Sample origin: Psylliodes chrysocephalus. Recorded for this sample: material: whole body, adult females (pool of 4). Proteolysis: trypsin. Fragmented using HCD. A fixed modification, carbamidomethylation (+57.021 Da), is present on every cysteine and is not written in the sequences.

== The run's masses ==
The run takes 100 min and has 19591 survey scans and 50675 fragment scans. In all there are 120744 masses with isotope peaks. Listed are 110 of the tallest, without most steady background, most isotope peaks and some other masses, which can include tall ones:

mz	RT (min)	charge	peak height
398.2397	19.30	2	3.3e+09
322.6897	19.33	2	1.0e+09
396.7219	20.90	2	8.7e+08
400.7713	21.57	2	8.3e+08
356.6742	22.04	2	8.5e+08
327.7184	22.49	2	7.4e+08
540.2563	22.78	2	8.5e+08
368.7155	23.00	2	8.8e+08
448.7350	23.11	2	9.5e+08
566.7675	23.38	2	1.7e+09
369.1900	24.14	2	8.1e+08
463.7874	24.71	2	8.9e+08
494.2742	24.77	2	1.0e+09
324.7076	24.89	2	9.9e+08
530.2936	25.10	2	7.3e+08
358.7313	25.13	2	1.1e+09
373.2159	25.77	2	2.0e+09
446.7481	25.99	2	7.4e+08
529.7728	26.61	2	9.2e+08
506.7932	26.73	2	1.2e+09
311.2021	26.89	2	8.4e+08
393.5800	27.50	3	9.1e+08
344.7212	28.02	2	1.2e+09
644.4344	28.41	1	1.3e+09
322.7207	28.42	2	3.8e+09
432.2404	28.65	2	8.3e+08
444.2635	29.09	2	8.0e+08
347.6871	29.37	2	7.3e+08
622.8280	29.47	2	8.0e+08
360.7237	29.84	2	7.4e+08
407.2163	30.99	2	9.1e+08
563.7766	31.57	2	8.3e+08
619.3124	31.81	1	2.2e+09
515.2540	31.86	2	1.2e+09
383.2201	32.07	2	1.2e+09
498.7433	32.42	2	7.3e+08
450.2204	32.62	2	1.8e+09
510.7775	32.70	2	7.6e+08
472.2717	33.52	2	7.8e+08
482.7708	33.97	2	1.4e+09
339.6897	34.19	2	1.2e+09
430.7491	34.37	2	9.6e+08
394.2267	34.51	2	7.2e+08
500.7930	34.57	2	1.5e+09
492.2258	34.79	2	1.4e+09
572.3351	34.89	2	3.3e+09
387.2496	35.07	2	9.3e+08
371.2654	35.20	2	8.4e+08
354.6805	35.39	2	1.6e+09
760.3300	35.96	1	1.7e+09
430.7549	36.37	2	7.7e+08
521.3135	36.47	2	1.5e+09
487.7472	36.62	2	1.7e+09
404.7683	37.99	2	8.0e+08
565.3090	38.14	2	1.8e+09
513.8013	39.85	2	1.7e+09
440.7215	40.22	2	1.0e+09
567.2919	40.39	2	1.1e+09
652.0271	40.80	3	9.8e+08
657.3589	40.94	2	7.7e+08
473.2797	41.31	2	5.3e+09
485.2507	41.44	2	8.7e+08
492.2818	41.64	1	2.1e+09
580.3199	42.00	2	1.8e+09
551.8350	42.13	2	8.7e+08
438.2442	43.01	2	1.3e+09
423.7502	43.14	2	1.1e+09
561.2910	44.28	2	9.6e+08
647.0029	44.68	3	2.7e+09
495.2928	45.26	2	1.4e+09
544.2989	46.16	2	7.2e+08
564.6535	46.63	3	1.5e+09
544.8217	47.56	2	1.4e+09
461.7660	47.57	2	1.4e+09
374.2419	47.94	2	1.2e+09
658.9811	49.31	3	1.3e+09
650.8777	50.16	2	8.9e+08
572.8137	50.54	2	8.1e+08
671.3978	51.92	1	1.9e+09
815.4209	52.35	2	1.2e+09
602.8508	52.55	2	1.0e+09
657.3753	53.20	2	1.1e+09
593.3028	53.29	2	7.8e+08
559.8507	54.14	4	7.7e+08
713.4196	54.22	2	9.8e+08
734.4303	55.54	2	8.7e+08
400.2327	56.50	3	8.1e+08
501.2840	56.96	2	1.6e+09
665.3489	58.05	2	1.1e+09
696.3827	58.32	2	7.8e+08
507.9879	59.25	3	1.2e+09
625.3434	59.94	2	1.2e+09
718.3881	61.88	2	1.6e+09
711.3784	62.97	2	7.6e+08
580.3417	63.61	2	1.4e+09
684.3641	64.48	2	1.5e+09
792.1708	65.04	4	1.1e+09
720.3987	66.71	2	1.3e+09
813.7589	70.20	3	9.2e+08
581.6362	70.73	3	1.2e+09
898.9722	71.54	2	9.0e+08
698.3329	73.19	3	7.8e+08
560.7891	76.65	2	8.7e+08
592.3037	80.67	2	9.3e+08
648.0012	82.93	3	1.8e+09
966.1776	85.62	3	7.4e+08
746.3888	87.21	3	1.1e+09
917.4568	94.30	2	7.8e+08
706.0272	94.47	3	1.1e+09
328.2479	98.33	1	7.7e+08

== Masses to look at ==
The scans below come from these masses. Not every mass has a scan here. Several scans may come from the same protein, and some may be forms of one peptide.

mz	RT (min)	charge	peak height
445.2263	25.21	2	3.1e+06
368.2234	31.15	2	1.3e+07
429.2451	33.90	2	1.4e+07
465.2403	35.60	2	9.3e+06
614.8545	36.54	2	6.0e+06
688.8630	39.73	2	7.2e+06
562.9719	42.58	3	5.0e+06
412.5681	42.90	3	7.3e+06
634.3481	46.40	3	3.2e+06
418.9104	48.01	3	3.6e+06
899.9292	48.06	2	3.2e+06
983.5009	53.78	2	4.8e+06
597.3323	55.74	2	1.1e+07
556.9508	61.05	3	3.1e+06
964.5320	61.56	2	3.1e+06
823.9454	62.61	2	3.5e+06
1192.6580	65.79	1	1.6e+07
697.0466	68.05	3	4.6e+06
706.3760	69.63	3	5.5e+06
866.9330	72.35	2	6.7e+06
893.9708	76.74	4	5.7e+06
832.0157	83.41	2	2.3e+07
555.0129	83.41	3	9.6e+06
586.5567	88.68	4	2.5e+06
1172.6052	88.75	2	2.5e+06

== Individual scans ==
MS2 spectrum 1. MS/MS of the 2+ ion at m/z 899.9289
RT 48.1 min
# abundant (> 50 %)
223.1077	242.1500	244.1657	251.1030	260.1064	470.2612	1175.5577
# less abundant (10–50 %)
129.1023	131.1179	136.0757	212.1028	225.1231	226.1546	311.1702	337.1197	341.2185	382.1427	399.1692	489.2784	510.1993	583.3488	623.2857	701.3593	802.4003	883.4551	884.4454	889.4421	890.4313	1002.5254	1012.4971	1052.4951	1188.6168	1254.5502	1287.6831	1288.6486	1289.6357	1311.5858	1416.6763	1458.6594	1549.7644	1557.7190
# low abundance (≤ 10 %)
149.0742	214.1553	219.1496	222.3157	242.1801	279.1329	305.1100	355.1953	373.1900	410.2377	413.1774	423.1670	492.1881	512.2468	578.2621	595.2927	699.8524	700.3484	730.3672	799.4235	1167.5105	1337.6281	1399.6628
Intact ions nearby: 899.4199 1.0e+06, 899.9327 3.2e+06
Peak labels:
  244.1657 y2 +PK
  470.2612 y4 +PE
  583.3488 y5 +L
  883.4551 y8 +GNE
  1012.4971 y9 +E
  1175.5577 y10 +Y
  1288.6486 y11 +I
  251.1030 b2 +SY
  382.1427 b3 +M
  510.1993 b4 +Q
  623.2857 b5 +I
  129.1023 y1-H2O
  226.1546 y2-H2O
  355.1953 y3-H2O
  1399.6628 y12-NH3
  699.8524 y12-H2O++
  700.3484 y12-NH3++
  492.1881 b4-H2O
  223.1077 a2
  595.2927 a5
  214.1553 internal QI-CO
  242.1500 internal QI
  260.1064 internal MQ
  373.1900 internal MQI
  423.1670 internal YMQ
  136.0757 immonium Y
ID: SYMQIYEGNELPEPK at M+1, 90%
From: GB1/RHD3-type G domain-containing protein (PSYICH_LOCUS4033, A0A9P0CLQ6)

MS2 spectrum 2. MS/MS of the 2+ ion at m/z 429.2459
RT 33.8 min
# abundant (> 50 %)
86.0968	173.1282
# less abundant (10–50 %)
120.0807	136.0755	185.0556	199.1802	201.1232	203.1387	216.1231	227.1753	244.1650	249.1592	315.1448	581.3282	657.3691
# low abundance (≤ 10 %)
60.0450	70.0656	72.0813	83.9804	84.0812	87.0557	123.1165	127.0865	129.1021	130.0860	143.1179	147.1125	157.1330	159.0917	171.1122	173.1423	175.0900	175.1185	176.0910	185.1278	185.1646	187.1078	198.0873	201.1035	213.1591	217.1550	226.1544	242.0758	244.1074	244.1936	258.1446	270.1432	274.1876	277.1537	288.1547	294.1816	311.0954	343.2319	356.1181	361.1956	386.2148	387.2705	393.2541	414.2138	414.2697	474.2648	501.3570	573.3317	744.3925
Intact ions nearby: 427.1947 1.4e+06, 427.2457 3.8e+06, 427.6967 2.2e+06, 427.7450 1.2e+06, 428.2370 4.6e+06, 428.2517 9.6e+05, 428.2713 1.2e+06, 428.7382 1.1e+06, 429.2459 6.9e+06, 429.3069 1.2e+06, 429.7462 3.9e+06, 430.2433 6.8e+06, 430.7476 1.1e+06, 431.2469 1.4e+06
Peak labels:
  147.1125 y1 +K
  244.1650 y2 +P
  343.2319 y3 +V
  414.2697 y4 +A
  657.3691 y6 +GW
  201.1232 b2 +SL
  258.1446 b3 +G
  129.1021 y1-H2O
  130.0860 y1-NH3
  226.1544 y2-H2O
  60.0450 a1
  173.1282 a2
  143.1179 internal LG-CO
  171.1122 internal LG
  244.1074 internal GW
  315.1448 internal GWA
  414.2138 internal GWAV
  70.0656 immonium P
  72.0813 immonium V
  84.0812 immonium K-NH3
  86.0968 immonium L/I
  159.0917 immonium W
ID: SLGWAVPK, 99%
From: glycerol kinase (PSYICH_LOCUS2787, A0A9P0CCL2)

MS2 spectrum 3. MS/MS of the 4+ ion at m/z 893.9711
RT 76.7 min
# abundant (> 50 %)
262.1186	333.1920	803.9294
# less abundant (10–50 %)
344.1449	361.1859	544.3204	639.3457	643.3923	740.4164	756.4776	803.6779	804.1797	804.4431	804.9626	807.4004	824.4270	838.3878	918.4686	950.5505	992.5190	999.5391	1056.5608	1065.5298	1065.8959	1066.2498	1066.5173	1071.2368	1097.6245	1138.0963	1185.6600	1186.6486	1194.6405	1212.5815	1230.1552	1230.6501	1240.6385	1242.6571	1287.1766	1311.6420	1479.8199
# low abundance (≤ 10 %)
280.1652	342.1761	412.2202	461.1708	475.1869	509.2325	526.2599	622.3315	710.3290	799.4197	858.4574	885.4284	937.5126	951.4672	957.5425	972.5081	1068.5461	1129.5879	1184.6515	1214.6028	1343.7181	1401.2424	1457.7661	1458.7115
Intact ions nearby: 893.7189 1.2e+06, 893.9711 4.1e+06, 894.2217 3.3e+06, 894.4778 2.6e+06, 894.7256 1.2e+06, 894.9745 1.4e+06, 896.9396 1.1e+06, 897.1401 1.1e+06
Peak labels:
  544.3204 y4
  643.3923 y5 +V
  756.4776 y6 +L
  950.5505 y8 +GH
  1097.6245 y9 +F
  1479.8199 y12 +PWV
  740.4164 y12++
  1056.5608 y17++
  1138.0963 y18++ +Y
  1194.6405 y19++ +I
  1230.1552 y20++ +A
  1287.1766 y21++ +N
  858.4574 y21+++
  1343.7181 y22++ +L
  1457.7661 y24++ +NN
  1071.2368 y27+++ +PSI
  262.1186 b3 +FGG
  361.1859 b4 +V
  999.5391 b10
  1311.6420 b23++
  1129.5879 y18-NH3++
  333.1920 a4
  342.1761 internal INN
  412.2202 internal PSIN
  526.2599 internal PSINN
  639.3457 internal PSINNL
  1230.6501 y20++ M+1
ID: FGGVPSINNLNAIYNFQDKPWVFGHLVQLQR at M+1, 90%; FGGVPSINN(+0.98)LNAIYNFQDKPWVFGHLVQLQR, 5%
Deamidation and a 13C precursor both add about 1 Da.
From: ATP-grasp domain-containing protein (PSYICH_LOCUS14404, A0A9P0GM85)

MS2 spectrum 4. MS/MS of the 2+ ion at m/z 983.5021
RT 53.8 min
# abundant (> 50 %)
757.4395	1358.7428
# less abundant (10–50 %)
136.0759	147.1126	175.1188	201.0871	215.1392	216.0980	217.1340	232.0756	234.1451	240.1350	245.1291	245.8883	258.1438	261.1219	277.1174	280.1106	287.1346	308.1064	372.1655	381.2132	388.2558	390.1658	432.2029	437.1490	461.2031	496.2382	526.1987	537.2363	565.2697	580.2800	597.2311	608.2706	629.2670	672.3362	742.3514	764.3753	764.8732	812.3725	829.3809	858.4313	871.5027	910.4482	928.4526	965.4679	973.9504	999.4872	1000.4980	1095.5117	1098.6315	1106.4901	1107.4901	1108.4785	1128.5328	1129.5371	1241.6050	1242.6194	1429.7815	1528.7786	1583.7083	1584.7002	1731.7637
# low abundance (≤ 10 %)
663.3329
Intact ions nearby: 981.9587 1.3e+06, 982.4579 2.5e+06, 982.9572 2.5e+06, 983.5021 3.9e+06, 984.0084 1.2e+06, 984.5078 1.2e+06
Peak labels:
  147.1126 y1 +K
  388.2558 y3 +LQ
  871.5027 y8
  1098.6315 y11 +GAV
  1358.7428 y13 +PY
  1429.7815 y14 +A
  245.1291 b2 +FP
  537.2363 b4 +YE
  608.2706 b5 +A
  1095.5117 b10
  258.1438 y2-NH3
  217.1340 a2
  580.2800 a5
  390.1658 internal PYE
  461.2031 internal PYEA
  136.0759 immonium Y
ID: FPYEAPYGAVGGQQILQK, 90%
From: GB1/RHD3-type G domain-containing protein (PSYICH_LOCUS4033, A0A9P0CLQ6)

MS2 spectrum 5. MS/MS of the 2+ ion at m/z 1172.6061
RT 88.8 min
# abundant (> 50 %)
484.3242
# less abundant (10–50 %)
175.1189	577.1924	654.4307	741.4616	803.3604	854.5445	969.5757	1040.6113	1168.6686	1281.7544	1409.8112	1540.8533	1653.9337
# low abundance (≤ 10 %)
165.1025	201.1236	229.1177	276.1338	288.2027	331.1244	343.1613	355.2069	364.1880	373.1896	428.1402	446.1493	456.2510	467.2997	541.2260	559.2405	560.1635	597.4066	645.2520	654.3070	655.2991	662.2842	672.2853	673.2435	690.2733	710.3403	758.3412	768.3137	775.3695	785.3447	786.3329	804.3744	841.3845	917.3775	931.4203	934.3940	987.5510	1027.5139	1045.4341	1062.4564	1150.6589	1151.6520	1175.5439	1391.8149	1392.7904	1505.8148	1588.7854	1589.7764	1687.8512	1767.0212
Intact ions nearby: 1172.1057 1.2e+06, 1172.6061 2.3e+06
Peak labels:
  175.1189 y1 +R
  288.2027 y2 +I
  484.3242 y4 +PV
  597.4066 y5 +I
  654.4307 y6 +G
  741.4616 y7 +S
  854.5445 y8 +I
  969.5757 y9 +D
  1040.6113 y10 +A
  1168.6686 y11 +Q
  1281.7544 y12 +L
  1409.8112 y13 +Q
  1540.8533 y14 +M
  1653.9337 y15 +L
  1767.0212 y16 +L
  577.1924 b5
  690.2733 b6 +L
  803.3604 b7 +L
  934.3940 b8 +M
  1062.4564 b9 +Q
  1175.5439 b10 +L
  467.2997 y4-NH3
  1150.6589 y11-H2O
  1151.6520 y11-NH3
  1392.7904 y13-NH3
  560.1635 b5-NH3
  673.2435 b6-NH3
  785.3447 b7-H2O
  786.3329 b7-NH3
  917.3775 b8-NH3
  1045.4341 b9-NH3
  662.2842 a6
  775.3695 a7
  201.1236 internal IS
  229.1177 internal DL
  331.1244 internal SEN
  343.1613 internal NDL
  373.1896 internal LMQ
  446.1493 internal SEND
ID: MSENDLLMQLQADISGIPVIR at M+1, 99%
From: glycerol kinase (PSYICH_LOCUS2787, A0A9P0CCL2)

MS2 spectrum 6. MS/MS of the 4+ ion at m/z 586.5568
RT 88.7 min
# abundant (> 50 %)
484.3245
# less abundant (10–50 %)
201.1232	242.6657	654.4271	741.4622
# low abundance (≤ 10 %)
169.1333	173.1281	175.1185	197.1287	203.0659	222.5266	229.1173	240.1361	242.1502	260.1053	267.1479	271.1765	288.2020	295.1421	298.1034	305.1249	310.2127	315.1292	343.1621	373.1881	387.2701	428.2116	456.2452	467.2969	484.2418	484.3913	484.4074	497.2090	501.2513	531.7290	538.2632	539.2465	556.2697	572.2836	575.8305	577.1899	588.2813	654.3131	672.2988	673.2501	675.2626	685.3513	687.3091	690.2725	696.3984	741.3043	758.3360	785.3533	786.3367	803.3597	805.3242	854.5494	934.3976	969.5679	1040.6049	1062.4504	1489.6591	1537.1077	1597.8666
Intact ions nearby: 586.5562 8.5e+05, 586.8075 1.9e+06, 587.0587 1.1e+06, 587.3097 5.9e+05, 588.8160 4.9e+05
Peak labels:
  175.1185 y1 +R
  288.2020 y2 +I
  387.2701 y3 +V
  484.3245 y4 +P
  242.6657 y4++
  654.4271 y6 +GI
  741.4622 y7 +S
  854.5494 y8 +I
  969.5679 y9 +D
  1040.6049 y10 +A
  577.1899 b5
  690.2725 b6 +L
  803.3597 b7 +L
  934.3976 b8 +M
  1062.4504 b9 +Q
  1489.6591 b13
  271.1765 y2-NH3
  467.2969 y4-NH3
  575.8305 y11-H2O++
  696.3984 y13-H2O++
  673.2501 b6-NH3
  785.3533 b7-H2O
  786.3367 b7-NH3
  169.1333 internal PV-CO
  173.1281 internal IS-CO
  197.1287 internal PV
  201.1232 internal IS
  229.1173 internal DL
  242.1502 internal QL
  260.1053 internal MQ
  310.2127 internal IPV
  315.1292 internal QAD
  343.1621 internal NDL
  373.1881 internal LMQ
  428.2116 internal LQAD
  456.2452 internal NDLL
ID: MSENDLLMQLQADISGIPVIR, 99%
From: glycerol kinase (PSYICH_LOCUS2787, A0A9P0CCL2)

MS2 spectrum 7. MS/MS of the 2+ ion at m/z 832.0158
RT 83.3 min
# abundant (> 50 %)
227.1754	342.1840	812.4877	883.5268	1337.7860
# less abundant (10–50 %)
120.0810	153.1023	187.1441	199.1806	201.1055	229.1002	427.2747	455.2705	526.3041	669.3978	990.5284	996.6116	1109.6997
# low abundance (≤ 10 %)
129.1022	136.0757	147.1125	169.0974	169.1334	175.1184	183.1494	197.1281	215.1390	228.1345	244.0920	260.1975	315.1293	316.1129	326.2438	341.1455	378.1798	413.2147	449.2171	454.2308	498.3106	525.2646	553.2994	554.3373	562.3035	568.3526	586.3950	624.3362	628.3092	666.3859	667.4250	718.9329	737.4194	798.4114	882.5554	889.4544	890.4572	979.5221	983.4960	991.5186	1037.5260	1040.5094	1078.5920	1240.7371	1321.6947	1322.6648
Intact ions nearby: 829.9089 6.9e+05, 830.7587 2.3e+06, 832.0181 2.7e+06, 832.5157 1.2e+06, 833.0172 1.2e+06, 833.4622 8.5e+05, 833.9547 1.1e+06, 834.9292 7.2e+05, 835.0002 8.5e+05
Peak labels:
  147.1125 y1 +K
  260.1975 y2 +L
  586.3950 y5 +NLV
  812.4877 y7 +PE
  883.5268 y8 +A
  996.6116 y9 +L
  1109.6997 y10 +L
  1240.7371 y11 +M
  1337.7860 y12 +P
  669.3978 y12++
  718.9329 y13++ +V
  227.1754 b2 +IL
  326.2438 b3 +V
  554.3373 b5 +PM
  667.4250 b6 +L
  129.1022 y1-H2O
  199.1806 a2
  169.0974 internal AP
  169.1334 internal VP-CO
  197.1281 internal VP
  201.1055 internal PM-CO
  228.1345 internal NL
  229.1002 internal PM
  244.0920 internal EN
  341.1455 internal PEN
  342.1840 internal PML
  454.2308 internal PENL
  455.2705 internal PMLL
  526.3041 internal PMLLA
  553.2994 internal PENLV
  666.3859 internal PENLVL
ID: ILVPMLLAPENLVLK, 99%
From: GB1/RHD3-type G domain-containing protein (PSYICH_LOCUS4033, A0A9P0CLQ6)
Likely also present: TLNDIDLIEINEAFGAQALACAK [z=3] - b2 215.1390, y3 378.1798, y4 449.2171, y5 562.3035, y9 889.4544

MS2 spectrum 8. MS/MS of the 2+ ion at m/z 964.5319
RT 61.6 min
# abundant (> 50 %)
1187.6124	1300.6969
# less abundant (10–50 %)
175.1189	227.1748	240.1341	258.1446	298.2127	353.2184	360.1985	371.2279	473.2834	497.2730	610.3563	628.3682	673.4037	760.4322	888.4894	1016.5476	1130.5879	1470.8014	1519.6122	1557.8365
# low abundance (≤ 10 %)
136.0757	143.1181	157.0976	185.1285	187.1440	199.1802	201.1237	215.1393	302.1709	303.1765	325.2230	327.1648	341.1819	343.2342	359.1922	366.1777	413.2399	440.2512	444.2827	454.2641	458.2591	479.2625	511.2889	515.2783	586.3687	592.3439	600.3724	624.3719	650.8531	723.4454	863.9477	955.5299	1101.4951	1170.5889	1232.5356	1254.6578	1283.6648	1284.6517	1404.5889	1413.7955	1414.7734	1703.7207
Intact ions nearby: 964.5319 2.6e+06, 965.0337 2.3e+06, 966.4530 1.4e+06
Peak labels:
  175.1189 y1 +R
  303.1765 y2 +Q
  360.1985 y3 +G
  473.2834 y4 +L
  586.3687 y5 +L
  673.4037 y6 +S
  760.4322 y7 +S
  888.4894 y8 +Q
  1016.5476 y9 +Q
  1130.5879 y10 +N
  1187.6124 y11 +G
  1300.6969 y12 +L
  650.8531 y12++
  1413.7955 y13 +I
  1470.8014 y14 +G
  1557.8365 y15 +S
  157.0976 b2 +GV
  258.1446 b3 +T
  371.2279 b4 +I
  458.2591 b5 +S
  515.2783 b6 +G
  628.3682 b7 +I
  1170.5889 y11-NH3
  1283.6648 y12-NH3
  240.1341 b3-H2O
  353.2184 b4-H2O
  440.2512 b5-H2O
  497.2730 b6-H2O
  610.3563 b7-H2O
  723.4454 b8-H2O
  343.2342 a4
  600.3724 a7
  955.5299 prec-H2O++
  187.1440 internal TI-CO
  201.1237 internal VT
  215.1393 internal TI
  302.1709 internal TIS
  359.1922 internal TISG
ID: GVTISGILGNQQSSLLGQR, 99%
From: glycerol kinase (PSYICH_LOCUS2787, A0A9P0CCL2)
Likely also present: ILALDGDMSNSTFSEAMK [z=2] - b2 227.1748, b3 298.2127, y10 1101.4951, y11 1232.5356, y14 1519.6122, y16 1703.7207

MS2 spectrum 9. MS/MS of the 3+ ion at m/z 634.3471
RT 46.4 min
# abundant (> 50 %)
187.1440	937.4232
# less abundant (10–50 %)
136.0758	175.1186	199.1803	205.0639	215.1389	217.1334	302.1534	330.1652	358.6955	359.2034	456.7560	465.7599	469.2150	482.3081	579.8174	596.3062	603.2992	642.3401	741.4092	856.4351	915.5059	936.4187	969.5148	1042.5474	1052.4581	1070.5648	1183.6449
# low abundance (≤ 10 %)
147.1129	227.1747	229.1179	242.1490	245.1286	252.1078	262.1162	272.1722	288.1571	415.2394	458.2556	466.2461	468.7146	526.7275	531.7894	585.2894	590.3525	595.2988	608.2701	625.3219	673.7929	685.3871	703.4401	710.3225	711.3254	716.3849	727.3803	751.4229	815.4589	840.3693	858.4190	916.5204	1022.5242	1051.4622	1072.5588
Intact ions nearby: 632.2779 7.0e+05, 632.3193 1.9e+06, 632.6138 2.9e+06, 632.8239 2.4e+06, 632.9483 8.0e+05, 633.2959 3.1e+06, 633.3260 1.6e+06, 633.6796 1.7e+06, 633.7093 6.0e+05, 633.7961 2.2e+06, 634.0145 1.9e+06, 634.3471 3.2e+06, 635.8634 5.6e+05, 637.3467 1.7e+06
Peak labels:
  175.1186 y1 +R
  272.1722 y2 +P
  482.3081 y4 +PL
  642.3401 y5 +C
  741.4092 y6 +V
  856.4351 y7 +D
  969.5148 y8 +I
  1070.5648 y9 +T
  1183.6449 y10 +L
  252.1078 b2 +HN
  466.2461 b4 +IT
  603.2992 b5 +H
  302.1534 b5++
  716.3849 b6 +I
  358.6955 b6++
  415.2394 b7++ +L
  465.7599 b8++ +T
  579.8174 b10++ +ID
  815.4589 y14-H2O++
  585.2894 b5-H2O
  456.7560 b8-H2O++
  330.1652 internal TID
ID: HNITHILTIDVCPLPR at M+2, 99%
From: Protein-tyrosine-phosphatase (PSYICH_LOCUS6107, A0A9P0GBS8)

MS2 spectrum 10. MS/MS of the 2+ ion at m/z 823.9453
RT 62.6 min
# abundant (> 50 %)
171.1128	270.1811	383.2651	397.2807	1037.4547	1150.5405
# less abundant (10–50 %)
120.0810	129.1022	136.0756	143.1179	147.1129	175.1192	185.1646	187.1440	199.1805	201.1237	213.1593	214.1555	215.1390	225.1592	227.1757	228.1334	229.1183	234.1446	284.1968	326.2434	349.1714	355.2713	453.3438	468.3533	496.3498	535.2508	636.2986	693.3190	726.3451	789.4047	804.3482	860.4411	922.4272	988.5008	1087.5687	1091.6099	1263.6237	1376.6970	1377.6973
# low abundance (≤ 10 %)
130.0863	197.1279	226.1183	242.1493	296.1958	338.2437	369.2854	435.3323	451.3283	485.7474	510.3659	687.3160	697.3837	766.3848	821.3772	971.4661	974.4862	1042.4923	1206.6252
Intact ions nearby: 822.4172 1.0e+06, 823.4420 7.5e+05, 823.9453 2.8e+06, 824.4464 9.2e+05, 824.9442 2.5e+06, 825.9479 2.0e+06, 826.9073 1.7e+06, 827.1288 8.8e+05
Peak labels:
  147.1129 y1 +K
  234.1446 y2 +S
  349.1714 y3 +D
  535.2508 y4 +W
  636.2986 y5 +T
  693.3190 y6 +G
  821.3772 y7 +Q
  922.4272 y8 +T
  1037.4547 y9 +D
  1150.5405 y10 +I
  1263.6237 y11 +L
  1376.6970 y12 +L
  171.1128 b2 +VA
  270.1811 b3 +V
  383.2651 b4 +L
  496.3498 b5 +L
  129.1022 y1-H2O
  130.0863 y1-NH3
  804.3482 y7-NH3
  143.1179 a2
  355.2713 a4
  468.3533 a5
  185.1646 internal VL-CO
  199.1805 internal LL-CO
  201.1237 internal ID-CO
  213.1593 internal VL
  227.1757 internal LL
  229.1183 internal ID
  284.1968 internal AVL
  326.2434 internal VLL
  397.2807 internal AVLL
  1377.6973 y12 M+1
ID: VAVLLIDTQGTWDSK at M+1, 99%
From: GB1/RHD3-type G domain-containing protein (PSYICH_LOCUS4033, A0A9P0CLQ6)

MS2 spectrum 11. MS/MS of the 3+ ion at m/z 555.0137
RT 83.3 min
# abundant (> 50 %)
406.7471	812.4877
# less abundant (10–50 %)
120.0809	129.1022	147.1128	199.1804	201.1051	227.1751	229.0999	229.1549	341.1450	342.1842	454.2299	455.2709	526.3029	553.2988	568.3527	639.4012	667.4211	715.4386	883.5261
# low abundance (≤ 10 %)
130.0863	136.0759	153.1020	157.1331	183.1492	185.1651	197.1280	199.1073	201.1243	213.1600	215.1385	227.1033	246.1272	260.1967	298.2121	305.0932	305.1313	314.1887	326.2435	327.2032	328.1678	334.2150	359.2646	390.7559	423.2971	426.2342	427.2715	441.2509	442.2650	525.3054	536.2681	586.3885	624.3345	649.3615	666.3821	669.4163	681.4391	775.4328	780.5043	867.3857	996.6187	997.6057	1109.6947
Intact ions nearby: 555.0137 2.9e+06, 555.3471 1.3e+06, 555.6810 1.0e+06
Same neutral mass as scan 7, at another charge and at about the same time. The peaks in common include scan 7's b3, b6, y1, y2, y5, y7, y8 and y10.
Peak labels:
  147.1128 y1 +K
  260.1967 y2 +L
  359.2646 y3 +V
  586.3885 y5 +NL
  715.4386 y6 +E
  812.4877 y7 +P
  406.7471 y7++
  883.5261 y8 +A
  442.2650 y8++
  1109.6947 y10 +LL
  227.1751 b2 +IL
  326.2435 b3 +V
  423.2971 b4 +P
  667.4211 b6 +ML
  780.5043 b7 +L
  129.1022 y1-H2O
  130.0863 y1-NH3
  199.1804 a2
  185.1651 internal LV-CO
  197.1280 internal VP
  199.1073 internal PE-CO
  201.1051 internal PM-CO
  213.1600 internal LV
  227.1033 internal PE
  229.0999 internal PM
  298.2121 internal LLA
  327.2032 internal NLV
  328.1678 internal VPM
  341.1450 internal PEN
  342.1842 internal PML
  441.2509 internal LVPM
  454.2299 internal PENL
  455.2709 internal PMLL
  526.3029 internal PMLLA
  553.2988 internal PENLV
  666.3821 internal PENLVL
ID: ILVPMLLAPENLVLK, 99%
From: GB1/RHD3-type G domain-containing protein (PSYICH_LOCUS4033, A0A9P0CLQ6)

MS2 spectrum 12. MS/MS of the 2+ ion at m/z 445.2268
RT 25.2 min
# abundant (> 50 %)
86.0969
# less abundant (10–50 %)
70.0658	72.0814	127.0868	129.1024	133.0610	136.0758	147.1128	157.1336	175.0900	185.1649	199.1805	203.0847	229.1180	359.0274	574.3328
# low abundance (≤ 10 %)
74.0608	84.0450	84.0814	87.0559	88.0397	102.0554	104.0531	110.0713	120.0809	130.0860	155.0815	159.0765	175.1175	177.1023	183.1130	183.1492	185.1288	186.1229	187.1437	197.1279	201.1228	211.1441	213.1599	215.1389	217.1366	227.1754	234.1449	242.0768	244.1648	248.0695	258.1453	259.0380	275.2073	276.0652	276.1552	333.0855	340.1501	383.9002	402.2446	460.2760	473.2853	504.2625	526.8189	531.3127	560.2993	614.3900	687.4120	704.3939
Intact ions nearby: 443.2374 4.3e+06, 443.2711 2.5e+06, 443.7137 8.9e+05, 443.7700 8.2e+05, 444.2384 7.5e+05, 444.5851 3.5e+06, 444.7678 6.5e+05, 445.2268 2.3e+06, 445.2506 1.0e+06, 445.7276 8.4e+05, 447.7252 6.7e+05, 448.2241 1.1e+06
Peak labels:
  147.1128 y1 +K
  234.1449 y2 +S
  614.3900 y6
  276.0652 b2 +DC
  333.0855 b3 +G
  129.1024 y1-H2O
  130.0860 y1-NH3
  88.0397 a1
  248.0695 a2
  70.0658 immonium P
  84.0814 immonium K-NH3
  86.0969 immonium L/I
ID: DCGIPLSK, 45%
From: glycerol kinase (PSYICH_LOCUS2787, A0A9P0CCL2), if the peptide is right

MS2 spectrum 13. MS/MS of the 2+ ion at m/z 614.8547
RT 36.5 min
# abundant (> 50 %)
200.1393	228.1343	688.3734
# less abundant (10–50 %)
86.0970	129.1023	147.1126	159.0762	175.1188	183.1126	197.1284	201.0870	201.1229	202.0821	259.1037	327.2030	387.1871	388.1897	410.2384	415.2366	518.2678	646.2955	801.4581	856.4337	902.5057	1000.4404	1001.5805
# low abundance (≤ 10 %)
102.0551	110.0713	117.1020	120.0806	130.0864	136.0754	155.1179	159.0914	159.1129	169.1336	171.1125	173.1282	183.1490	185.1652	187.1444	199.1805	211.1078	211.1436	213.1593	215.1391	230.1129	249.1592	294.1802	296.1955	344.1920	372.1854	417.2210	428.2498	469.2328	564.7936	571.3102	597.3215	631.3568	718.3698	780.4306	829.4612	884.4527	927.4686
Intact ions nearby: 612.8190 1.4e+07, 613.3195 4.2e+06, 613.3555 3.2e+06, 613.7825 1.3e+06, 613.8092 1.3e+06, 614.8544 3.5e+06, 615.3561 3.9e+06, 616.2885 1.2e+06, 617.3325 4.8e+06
Peak labels:
  175.1188 y1 +R
  417.2210 y3 +NQ
  518.2678 y4 +T
  631.3568 y5 +I
  688.3734 y6 +G
  801.4581 y7 +L
  902.5057 y8 +T
  1001.5805 y9 +V
  228.1343 b2 +NI
  327.2030 b3 +V
  428.2498 b4 +T
  211.1078 b2-NH3
  410.2384 b4-H2O
  200.1393 a2
  171.1125 internal LG
  173.1282 internal VT-CO
  183.1126 internal VT-H2O
  185.1652 internal IV-CO
  187.1444 internal TL-CO
  197.1284 internal TL-H2O
  201.1229 internal VT
  213.1593 internal IV
  215.1391 internal TL
  86.0970 immonium L/I
ID: NIVTLGITNQR, 99%
From: glycerol kinase (PSYICH_LOCUS2787, A0A9P0CCL2)

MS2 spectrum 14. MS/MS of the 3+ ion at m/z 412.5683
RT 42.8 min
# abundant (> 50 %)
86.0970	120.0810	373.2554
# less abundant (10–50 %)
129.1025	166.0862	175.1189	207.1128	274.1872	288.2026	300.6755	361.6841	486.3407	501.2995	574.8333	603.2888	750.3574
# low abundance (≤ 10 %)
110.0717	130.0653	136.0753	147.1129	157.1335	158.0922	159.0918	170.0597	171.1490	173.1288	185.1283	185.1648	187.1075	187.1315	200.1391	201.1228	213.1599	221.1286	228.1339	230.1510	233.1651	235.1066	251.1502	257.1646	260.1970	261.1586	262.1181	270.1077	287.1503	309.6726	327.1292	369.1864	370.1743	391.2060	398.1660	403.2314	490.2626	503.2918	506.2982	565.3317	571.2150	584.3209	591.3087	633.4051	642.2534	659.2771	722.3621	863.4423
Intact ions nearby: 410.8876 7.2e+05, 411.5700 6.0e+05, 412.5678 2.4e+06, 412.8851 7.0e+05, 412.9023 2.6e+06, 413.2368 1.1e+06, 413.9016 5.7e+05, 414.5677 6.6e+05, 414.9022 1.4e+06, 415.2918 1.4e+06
Peak labels:
  175.1189 y1 +R
  274.1872 y2 +V
  373.2554 y3 +V
  187.1315 y3++
  486.3407 y4 +L
  633.4051 y5 +F
  501.2995 y8++ +RPD
  574.8333 y9++ +F
  235.1066 b2 +SF
  391.2060 b3 +R
  603.2888 b5 +PD
  750.3574 b6 +F
  863.4423 b7 +L
  158.0922 y1-NH3
  257.1646 y2-NH3
  207.1128 a2
  722.3621 a6
  185.1648 internal LV-CO
  213.1599 internal LV
  233.1651 internal FL-CO
  261.1586 internal FL
  369.1864 internal RPD
  86.0970 immonium L/I
  120.0810 immonium F
ID: SFRPDFLVVR, 99%
From: ATP-grasp domain-containing protein (PSYICH_LOCUS14404, A0A9P0GM85)

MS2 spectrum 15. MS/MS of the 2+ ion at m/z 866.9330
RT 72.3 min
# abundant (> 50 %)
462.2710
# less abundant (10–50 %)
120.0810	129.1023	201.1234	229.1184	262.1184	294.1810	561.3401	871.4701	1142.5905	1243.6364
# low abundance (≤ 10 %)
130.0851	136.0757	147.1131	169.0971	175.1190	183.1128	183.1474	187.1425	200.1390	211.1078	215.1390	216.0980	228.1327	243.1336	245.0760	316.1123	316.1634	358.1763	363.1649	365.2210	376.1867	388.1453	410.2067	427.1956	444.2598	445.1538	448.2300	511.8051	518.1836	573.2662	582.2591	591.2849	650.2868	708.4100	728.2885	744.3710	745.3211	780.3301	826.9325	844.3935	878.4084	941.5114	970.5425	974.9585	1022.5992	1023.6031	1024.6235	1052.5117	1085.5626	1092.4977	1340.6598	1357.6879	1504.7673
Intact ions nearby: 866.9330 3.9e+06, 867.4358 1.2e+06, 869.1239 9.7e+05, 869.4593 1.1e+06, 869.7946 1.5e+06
Peak labels:
  147.1131 y1 +K
  294.1810 y2 +F
  365.2210 y3 +A
  462.2710 y4 +P
  561.3401 y5 +V
  708.4100 y6 +F
  871.4701 y7 +Y
  970.5425 y8 +V
  1085.5626 y9 +D
  1142.5905 y10 +G
  1243.6364 y11 +T
  1357.6879 y12 +N
  229.1184 b2 +EV
  376.1867 b3 +F
  591.2849 b5 +NT
  129.1023 y1-H2O
  130.0851 y1-NH3
  444.2598 y4-H2O
  1340.6598 y12-NH3
  744.3710 y13-NH3++
  211.1078 b2-H2O
  358.1763 b3-H2O
  573.2662 b5-H2O
  745.3211 b7-H2O
  844.3935 b8-H2O
  201.1234 a2
  169.0971 internal PA
  216.0980 internal NT
  262.1184 internal FN
  316.1634 internal PAF
  363.1649 internal FNT
  388.1453 internal NTGD
  410.2067 internal VYF
  120.0810 immonium F
  136.0757 immonium Y
ID: EVFNTGDVYFVPAFK, 99%
From: glycerol kinase (PSYICH_LOCUS2787, A0A9P0CCL2)

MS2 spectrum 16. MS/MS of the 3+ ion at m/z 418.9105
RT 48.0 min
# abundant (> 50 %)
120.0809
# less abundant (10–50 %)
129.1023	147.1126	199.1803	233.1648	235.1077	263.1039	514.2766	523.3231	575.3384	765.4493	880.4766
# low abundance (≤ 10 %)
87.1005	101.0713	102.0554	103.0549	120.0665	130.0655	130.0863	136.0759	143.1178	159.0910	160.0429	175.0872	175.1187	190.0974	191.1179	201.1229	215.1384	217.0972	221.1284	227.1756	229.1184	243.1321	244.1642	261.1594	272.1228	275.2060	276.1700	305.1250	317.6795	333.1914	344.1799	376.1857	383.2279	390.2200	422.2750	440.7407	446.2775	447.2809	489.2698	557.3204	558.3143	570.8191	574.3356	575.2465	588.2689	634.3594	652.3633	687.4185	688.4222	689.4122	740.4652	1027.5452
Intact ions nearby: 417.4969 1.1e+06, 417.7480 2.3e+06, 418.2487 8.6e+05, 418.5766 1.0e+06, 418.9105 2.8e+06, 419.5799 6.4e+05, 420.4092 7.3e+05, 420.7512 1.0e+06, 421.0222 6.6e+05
Peak labels:
  147.1126 y1 +K
  275.2060 y2 +K
  422.2750 y3 +F
  523.3231 y4 +T
  652.3633 y5 +E
  765.4493 y6 +L
  383.2279 y6++
  880.4766 y7 +D
  440.7407 y7++
  1027.5452 y8 +F
  514.2766 y8++
  570.8191 y9++ +I
  227.1756 b2 +II
  489.2698 b4 +FD
  129.1023 y1-H2O
  130.0863 y1-NH3
  634.3594 y5-H2O
  317.6795 y5-H2O++
  199.1803 a2
  201.1229 internal DL-CO
  215.1384 internal LE-CO
  229.1184 internal DL
  233.1648 internal IF-CO
  235.1077 internal FD-CO
  243.1321 internal LE
  261.1594 internal IF
  263.1039 internal FD
  276.1700 internal FK
  344.1799 internal LET
  376.1857 internal IFD
  102.0554 immonium E
  120.0809 immonium F
ID: IIFDLETFKK at M+1, 99%
From: Uncharacterized protein (PSYICH_LOCUS11354, A0A9P0GIF5)

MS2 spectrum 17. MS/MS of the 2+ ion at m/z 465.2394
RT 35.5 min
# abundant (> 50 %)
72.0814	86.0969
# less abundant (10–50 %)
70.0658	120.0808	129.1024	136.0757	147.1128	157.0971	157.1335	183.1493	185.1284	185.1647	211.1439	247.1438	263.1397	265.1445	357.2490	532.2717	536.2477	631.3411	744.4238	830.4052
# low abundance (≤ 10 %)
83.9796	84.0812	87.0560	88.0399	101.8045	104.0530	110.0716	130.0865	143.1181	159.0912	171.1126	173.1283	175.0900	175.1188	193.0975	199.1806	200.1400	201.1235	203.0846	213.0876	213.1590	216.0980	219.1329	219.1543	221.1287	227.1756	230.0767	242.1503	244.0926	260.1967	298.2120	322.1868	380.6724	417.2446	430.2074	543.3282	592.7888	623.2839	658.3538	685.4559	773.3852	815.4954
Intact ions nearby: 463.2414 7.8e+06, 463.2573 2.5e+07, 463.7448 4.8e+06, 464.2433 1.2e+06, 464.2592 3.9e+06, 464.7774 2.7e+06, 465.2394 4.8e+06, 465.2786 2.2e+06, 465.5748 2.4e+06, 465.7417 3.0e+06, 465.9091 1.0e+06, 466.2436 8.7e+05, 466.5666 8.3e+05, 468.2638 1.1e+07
Peak labels:
  147.1128 y1 +K
  260.1967 y2 +L
  357.2490 y3 +P
  543.3282 y4 +W
  658.3538 y5 +D
  773.3852 y6 +D
  830.4052 y7 +G
  157.0971 b2 +VG
  130.0865 y1-NH3
  129.1024 a2
  183.1493 internal PL-CO
  211.1439 internal PL
  70.0658 immonium P
  72.0814 immonium V
  84.0812 immonium K-NH3
  86.0969 immonium L/I
  88.0399 immonium D
  159.0912 immonium W
ID: VGDDWPLK, 99%
From: glycerol kinase (PSYICH_LOCUS2787, A0A9P0CCL2)

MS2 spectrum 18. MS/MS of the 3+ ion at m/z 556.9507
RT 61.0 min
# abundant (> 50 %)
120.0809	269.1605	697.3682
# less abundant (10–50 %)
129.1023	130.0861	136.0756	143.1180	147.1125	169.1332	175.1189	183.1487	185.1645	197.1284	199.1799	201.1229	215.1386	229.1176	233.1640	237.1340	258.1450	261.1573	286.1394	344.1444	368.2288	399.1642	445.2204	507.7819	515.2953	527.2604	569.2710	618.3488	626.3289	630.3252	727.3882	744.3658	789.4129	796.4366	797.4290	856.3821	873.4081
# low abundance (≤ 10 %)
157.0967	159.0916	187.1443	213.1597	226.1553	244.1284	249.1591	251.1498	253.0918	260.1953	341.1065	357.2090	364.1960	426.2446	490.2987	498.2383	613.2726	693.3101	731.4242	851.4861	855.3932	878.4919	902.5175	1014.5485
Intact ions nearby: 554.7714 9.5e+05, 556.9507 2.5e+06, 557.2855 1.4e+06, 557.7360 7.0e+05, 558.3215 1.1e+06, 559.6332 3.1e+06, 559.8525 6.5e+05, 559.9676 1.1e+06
Peak labels:
  269.1605 y2 +HL
  368.2288 y3 +V
  515.2953 y4 +F
  630.3252 y5 +D
  744.3658 y6 +N
  873.4081 y7 +E
  226.1553 b2 +KP
  527.2604 b4 +WD
  626.3289 b5 +V
  697.3682 b6 +A
  796.4366 b7 +V
  251.1498 y2-H2O
  855.3932 y7-H2O
  856.3821 y7-NH3
  201.1229 internal VE-CO
  229.1176 internal VE
  237.1340 internal VH
  286.1394 internal DVA
  399.1642 internal PWD
  569.2710 internal PWDVA
  120.0809 immonium F
  159.0916 immonium W
ID: KPWDVAVENDFVHL, 99%
From: Uncharacterized protein (PSYICH_LOCUS1011, A0A9P0CJW2)

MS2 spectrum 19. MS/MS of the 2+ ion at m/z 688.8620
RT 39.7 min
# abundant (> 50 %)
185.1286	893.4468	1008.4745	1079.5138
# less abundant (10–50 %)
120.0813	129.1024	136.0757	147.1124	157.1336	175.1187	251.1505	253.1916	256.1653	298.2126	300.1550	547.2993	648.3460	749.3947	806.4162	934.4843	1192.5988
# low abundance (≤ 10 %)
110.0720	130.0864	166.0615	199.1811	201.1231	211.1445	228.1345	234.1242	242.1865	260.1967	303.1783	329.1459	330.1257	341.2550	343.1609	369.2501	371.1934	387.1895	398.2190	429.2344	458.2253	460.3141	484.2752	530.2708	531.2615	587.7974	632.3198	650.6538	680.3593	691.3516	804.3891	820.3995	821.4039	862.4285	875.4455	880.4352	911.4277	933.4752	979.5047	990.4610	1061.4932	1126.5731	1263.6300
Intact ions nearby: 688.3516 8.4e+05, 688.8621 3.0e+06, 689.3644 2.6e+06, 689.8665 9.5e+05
Peak labels:
  175.1187 y1 +R
  303.1783 y2 +Q
  547.2993 y4 +PF
  648.3460 y5 +T
  749.3947 y6 +T
  806.4162 y7 +G
  893.4468 y8 +S
  1008.4745 y9 +D
  1079.5138 y10 +A
  1192.5988 y11 +L
  1263.6300 y12 +A
  632.3198 y12++
  185.1286 b2 +LA
  298.2126 b3 +L
  369.2501 b4 +A
  484.2752 b5 +D
  530.2708 y4-NH3
  875.4455 y8-H2O
  990.4610 y9-H2O
  1061.4932 y10-H2O
  587.7974 y11-H2O++
  157.1336 a2
  341.2550 a4
  256.1653 internal ALA
  300.1550 internal LAD
  371.1934 internal ALAD
  387.1895 internal LADS
  120.0813 immonium F
ID: LALADSGTTPFQR, 99%
From: GB1/RHD3-type G domain-containing protein (PSYICH_LOCUS4033, A0A9P0CLQ6)

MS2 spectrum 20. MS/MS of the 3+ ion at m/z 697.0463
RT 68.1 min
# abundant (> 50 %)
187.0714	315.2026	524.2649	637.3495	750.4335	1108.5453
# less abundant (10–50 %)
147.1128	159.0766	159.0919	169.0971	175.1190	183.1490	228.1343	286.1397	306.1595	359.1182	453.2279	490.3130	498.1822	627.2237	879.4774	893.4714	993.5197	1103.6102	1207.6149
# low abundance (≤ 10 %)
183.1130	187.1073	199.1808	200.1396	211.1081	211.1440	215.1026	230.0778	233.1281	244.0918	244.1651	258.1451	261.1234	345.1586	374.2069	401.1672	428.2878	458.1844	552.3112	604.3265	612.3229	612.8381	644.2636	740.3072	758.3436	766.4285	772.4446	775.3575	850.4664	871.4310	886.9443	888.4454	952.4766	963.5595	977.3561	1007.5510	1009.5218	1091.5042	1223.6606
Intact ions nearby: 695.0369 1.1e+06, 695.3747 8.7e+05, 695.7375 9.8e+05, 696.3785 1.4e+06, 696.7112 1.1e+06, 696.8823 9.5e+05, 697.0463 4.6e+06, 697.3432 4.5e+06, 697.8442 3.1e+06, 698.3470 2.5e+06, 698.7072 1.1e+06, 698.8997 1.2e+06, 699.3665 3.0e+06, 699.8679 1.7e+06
Peak labels:
  147.1128 y1 +K
  893.4714 y7
  1103.6102 y9 +PI
  552.3112 y9++
  871.4310 b7
  199.1808 a2
ID: IICQELNLPITQEQFIK at M+2, 35%
From: pseudouridine 5'-phosphatase (PSYICH_LOCUS12930, A0A9P0D4I1), if the peptide is right

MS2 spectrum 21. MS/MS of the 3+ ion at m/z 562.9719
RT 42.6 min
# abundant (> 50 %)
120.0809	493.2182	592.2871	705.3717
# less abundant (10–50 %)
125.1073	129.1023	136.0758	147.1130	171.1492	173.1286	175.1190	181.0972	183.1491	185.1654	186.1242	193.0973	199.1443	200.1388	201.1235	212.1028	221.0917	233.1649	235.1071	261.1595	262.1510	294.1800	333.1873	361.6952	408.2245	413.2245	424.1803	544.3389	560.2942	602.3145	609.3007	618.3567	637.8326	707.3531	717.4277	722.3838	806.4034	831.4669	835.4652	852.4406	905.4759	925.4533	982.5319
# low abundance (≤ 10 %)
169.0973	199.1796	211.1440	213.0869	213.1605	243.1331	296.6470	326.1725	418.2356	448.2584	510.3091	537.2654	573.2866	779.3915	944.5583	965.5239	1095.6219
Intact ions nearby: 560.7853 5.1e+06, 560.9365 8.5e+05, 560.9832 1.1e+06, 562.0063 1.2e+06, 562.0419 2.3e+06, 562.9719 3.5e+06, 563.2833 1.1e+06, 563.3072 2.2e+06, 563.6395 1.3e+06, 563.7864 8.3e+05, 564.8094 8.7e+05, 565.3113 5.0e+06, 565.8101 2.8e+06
Peak labels:
  175.1190 y1 +R
  262.1510 y2 +S
  333.1873 y3 +A
  493.2182 y4 +C
  592.2871 y5 +V
  296.6470 y5++
  705.3717 y6 +L
  852.4406 y7 +F
  965.5239 y8 +I
  722.3838 b7
  361.6952 b7++
  835.4652 b8 +I
  418.2356 b8++
  982.5319 b9 +F
  1095.6219 b10 +L
  185.1654 internal LV-CO
  186.1242 internal GK
  212.1028 internal PN
  213.0869 internal PD
  213.1605 internal LV
  233.1649 internal IF-CO
  261.1595 internal IF
  326.1725 internal PDI
  424.1803 internal PNPD
  537.2654 internal PNPDI
  120.0809 immonium F
ID: LGKPNPDIFLVCASR, 99%
From: pseudouridine 5'-phosphatase (PSYICH_LOCUS12930, A0A9P0D4I1)

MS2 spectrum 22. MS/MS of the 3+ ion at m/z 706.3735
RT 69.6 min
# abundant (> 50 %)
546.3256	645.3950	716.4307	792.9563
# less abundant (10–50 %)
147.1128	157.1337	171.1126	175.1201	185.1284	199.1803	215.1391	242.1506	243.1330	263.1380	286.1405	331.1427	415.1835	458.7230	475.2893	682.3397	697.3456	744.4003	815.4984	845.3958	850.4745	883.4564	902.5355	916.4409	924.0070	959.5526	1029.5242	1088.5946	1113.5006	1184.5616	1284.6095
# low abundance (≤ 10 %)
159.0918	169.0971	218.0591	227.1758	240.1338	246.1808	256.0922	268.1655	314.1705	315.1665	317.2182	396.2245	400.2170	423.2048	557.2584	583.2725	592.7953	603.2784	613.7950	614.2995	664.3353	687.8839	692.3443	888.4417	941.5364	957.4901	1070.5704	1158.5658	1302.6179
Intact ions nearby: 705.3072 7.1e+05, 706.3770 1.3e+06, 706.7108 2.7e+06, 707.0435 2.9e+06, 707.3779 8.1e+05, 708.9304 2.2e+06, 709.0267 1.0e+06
Peak labels:
  147.1128 y1 +K
  246.1808 y2 +V
  317.2182 y3 +A
  475.2893 y5 +GT
  546.3256 y6 +A
  645.3950 y7 +V
  716.4307 y8 +A
  815.4984 y9 +V
  902.5355 y10 +S
  959.5526 y11 +G
  1088.5946 y12 +E
  171.1126 b2 +LG
  286.1405 b3 +D
  415.1835 b4 +E
  583.2725 b6 +PA
  682.3397 b7 +V
  845.3958 b8 +Y
  916.4409 b9 +A
  1029.5242 b10 +L
  1158.5658 b11 +E
  1302.6179 b13 +GS
  941.5364 y11-H2O
  664.3353 b7-H2O
  1284.6095 b13-H2O
  888.4417 a9
  157.1337 internal AL-CO
  169.0971 internal PA
  185.1284 internal AL
  215.1391 internal LE-CO
  242.1506 internal AVA
  243.1330 internal LE
  263.1380 internal VY
  268.1655 internal PAV
  314.1705 internal ALE
  315.1665 internal GSVA
ID: LGDEPAVYALEGSVAVAGTAVK, 99%
From: glycerol kinase (PSYICH_LOCUS2787, A0A9P0CCL2)

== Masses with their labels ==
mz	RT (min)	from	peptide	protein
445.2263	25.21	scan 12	DCGIPLSK (only a guess)	glycerol kinase (A0A9P0CCL2), if the peptide is right
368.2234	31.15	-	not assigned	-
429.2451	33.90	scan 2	SLGWAVPK	glycerol kinase (A0A9P0CCL2)
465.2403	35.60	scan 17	VGDDWPLK	glycerol kinase (A0A9P0CCL2)
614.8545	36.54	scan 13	NIVTLGITNQR	glycerol kinase (A0A9P0CCL2)
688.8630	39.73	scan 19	LALADSGTTPFQR	GB1/RHD3-type G domain-containing protein (A0A9P0CLQ6)
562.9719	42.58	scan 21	LGKPNPDIFLVCASR	pseudouridine 5'-phosphatase (A0A9P0D4I1)
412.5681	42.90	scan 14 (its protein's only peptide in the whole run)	SFRPDFLVVR	ATP-grasp domain-containing protein (A0A9P0GM85) (rests on one peptide)
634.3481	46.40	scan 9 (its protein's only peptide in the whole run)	HNITHILTIDVCPLPR at M+2	Protein-tyrosine-phosphatase (A0A9P0GBS8) (rests on one peptide)
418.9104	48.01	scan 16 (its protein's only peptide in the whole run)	IIFDLETFKK at M+1	Uncharacterized protein (A0A9P0GIF5) (rests on one peptide)
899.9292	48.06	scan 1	SYMQIYEGNELPEPK at M+1	GB1/RHD3-type G domain-containing protein (A0A9P0CLQ6)
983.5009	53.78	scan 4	FPYEAPYGAVGGQQILQK	GB1/RHD3-type G domain-containing protein (A0A9P0CLQ6)
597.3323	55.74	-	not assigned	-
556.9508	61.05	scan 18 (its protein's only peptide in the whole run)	KPWDVAVENDFVHL	Uncharacterized protein (A0A9P0CJW2) (rests on one peptide)
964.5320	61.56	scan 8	GVTISGILGNQQSSLLGQR	glycerol kinase (A0A9P0CCL2)
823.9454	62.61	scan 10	VAVLLIDTQGTWDSK at M+1	GB1/RHD3-type G domain-containing protein (A0A9P0CLQ6)
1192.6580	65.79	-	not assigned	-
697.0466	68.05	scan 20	IICQELNLPITQEQFIK at M+2 (only a guess)	pseudouridine 5'-phosphatase (A0A9P0D4I1), if the peptide is right
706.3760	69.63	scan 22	LGDEPAVYALEGSVAVAGTAVK	glycerol kinase (A0A9P0CCL2)
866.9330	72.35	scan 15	EVFNTGDVYFVPAFK	glycerol kinase (A0A9P0CCL2)
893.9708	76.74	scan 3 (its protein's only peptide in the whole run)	FGGVPSINNLNAIYNFQDKPWVFGHLVQLQR at M+1	ATP-grasp domain-containing protein (A0A9P0GM85) (rests on one peptide)
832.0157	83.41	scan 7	ILVPMLLAPENLVLK	GB1/RHD3-type G domain-containing protein (A0A9P0CLQ6)
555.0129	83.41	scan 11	ILVPMLLAPENLVLK	GB1/RHD3-type G domain-containing protein (A0A9P0CLQ6)
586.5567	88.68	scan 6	MSENDLLMQLQADISGIPVIR	glycerol kinase (A0A9P0CCL2)
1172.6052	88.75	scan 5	MSENDLLMQLQADISGIPVIR at M+1	glycerol kinase (A0A9P0CCL2)

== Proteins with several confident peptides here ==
- Scans 1, 4, 7, 10, 11 and 19: 5 peptides of GB1/RHD3-type G domain-containing protein (PSYICH_LOCUS4033, A0A9P0CLQ6). These scans cover residues 141-155, 200-212, 222-239, 300-314 and 332-346 of its 559 residues.
- Scans 2, 5, 6, 8, 13, 15, 17 and 22: 7 peptides of glycerol kinase (PSYICH_LOCUS2787, A0A9P0CCL2). These scans cover residues 81-91, 241-267, 307-328, 350-364, 427-447 and 509-516 of its 557 residues. Scan 12 may belong here too.
- Scans 3 and 14: 2 peptides of ATP-grasp domain-containing protein (PSYICH_LOCUS14404, A0A9P0GM85). These scans cover residues 13-22 and 41-71 of its 364 residues.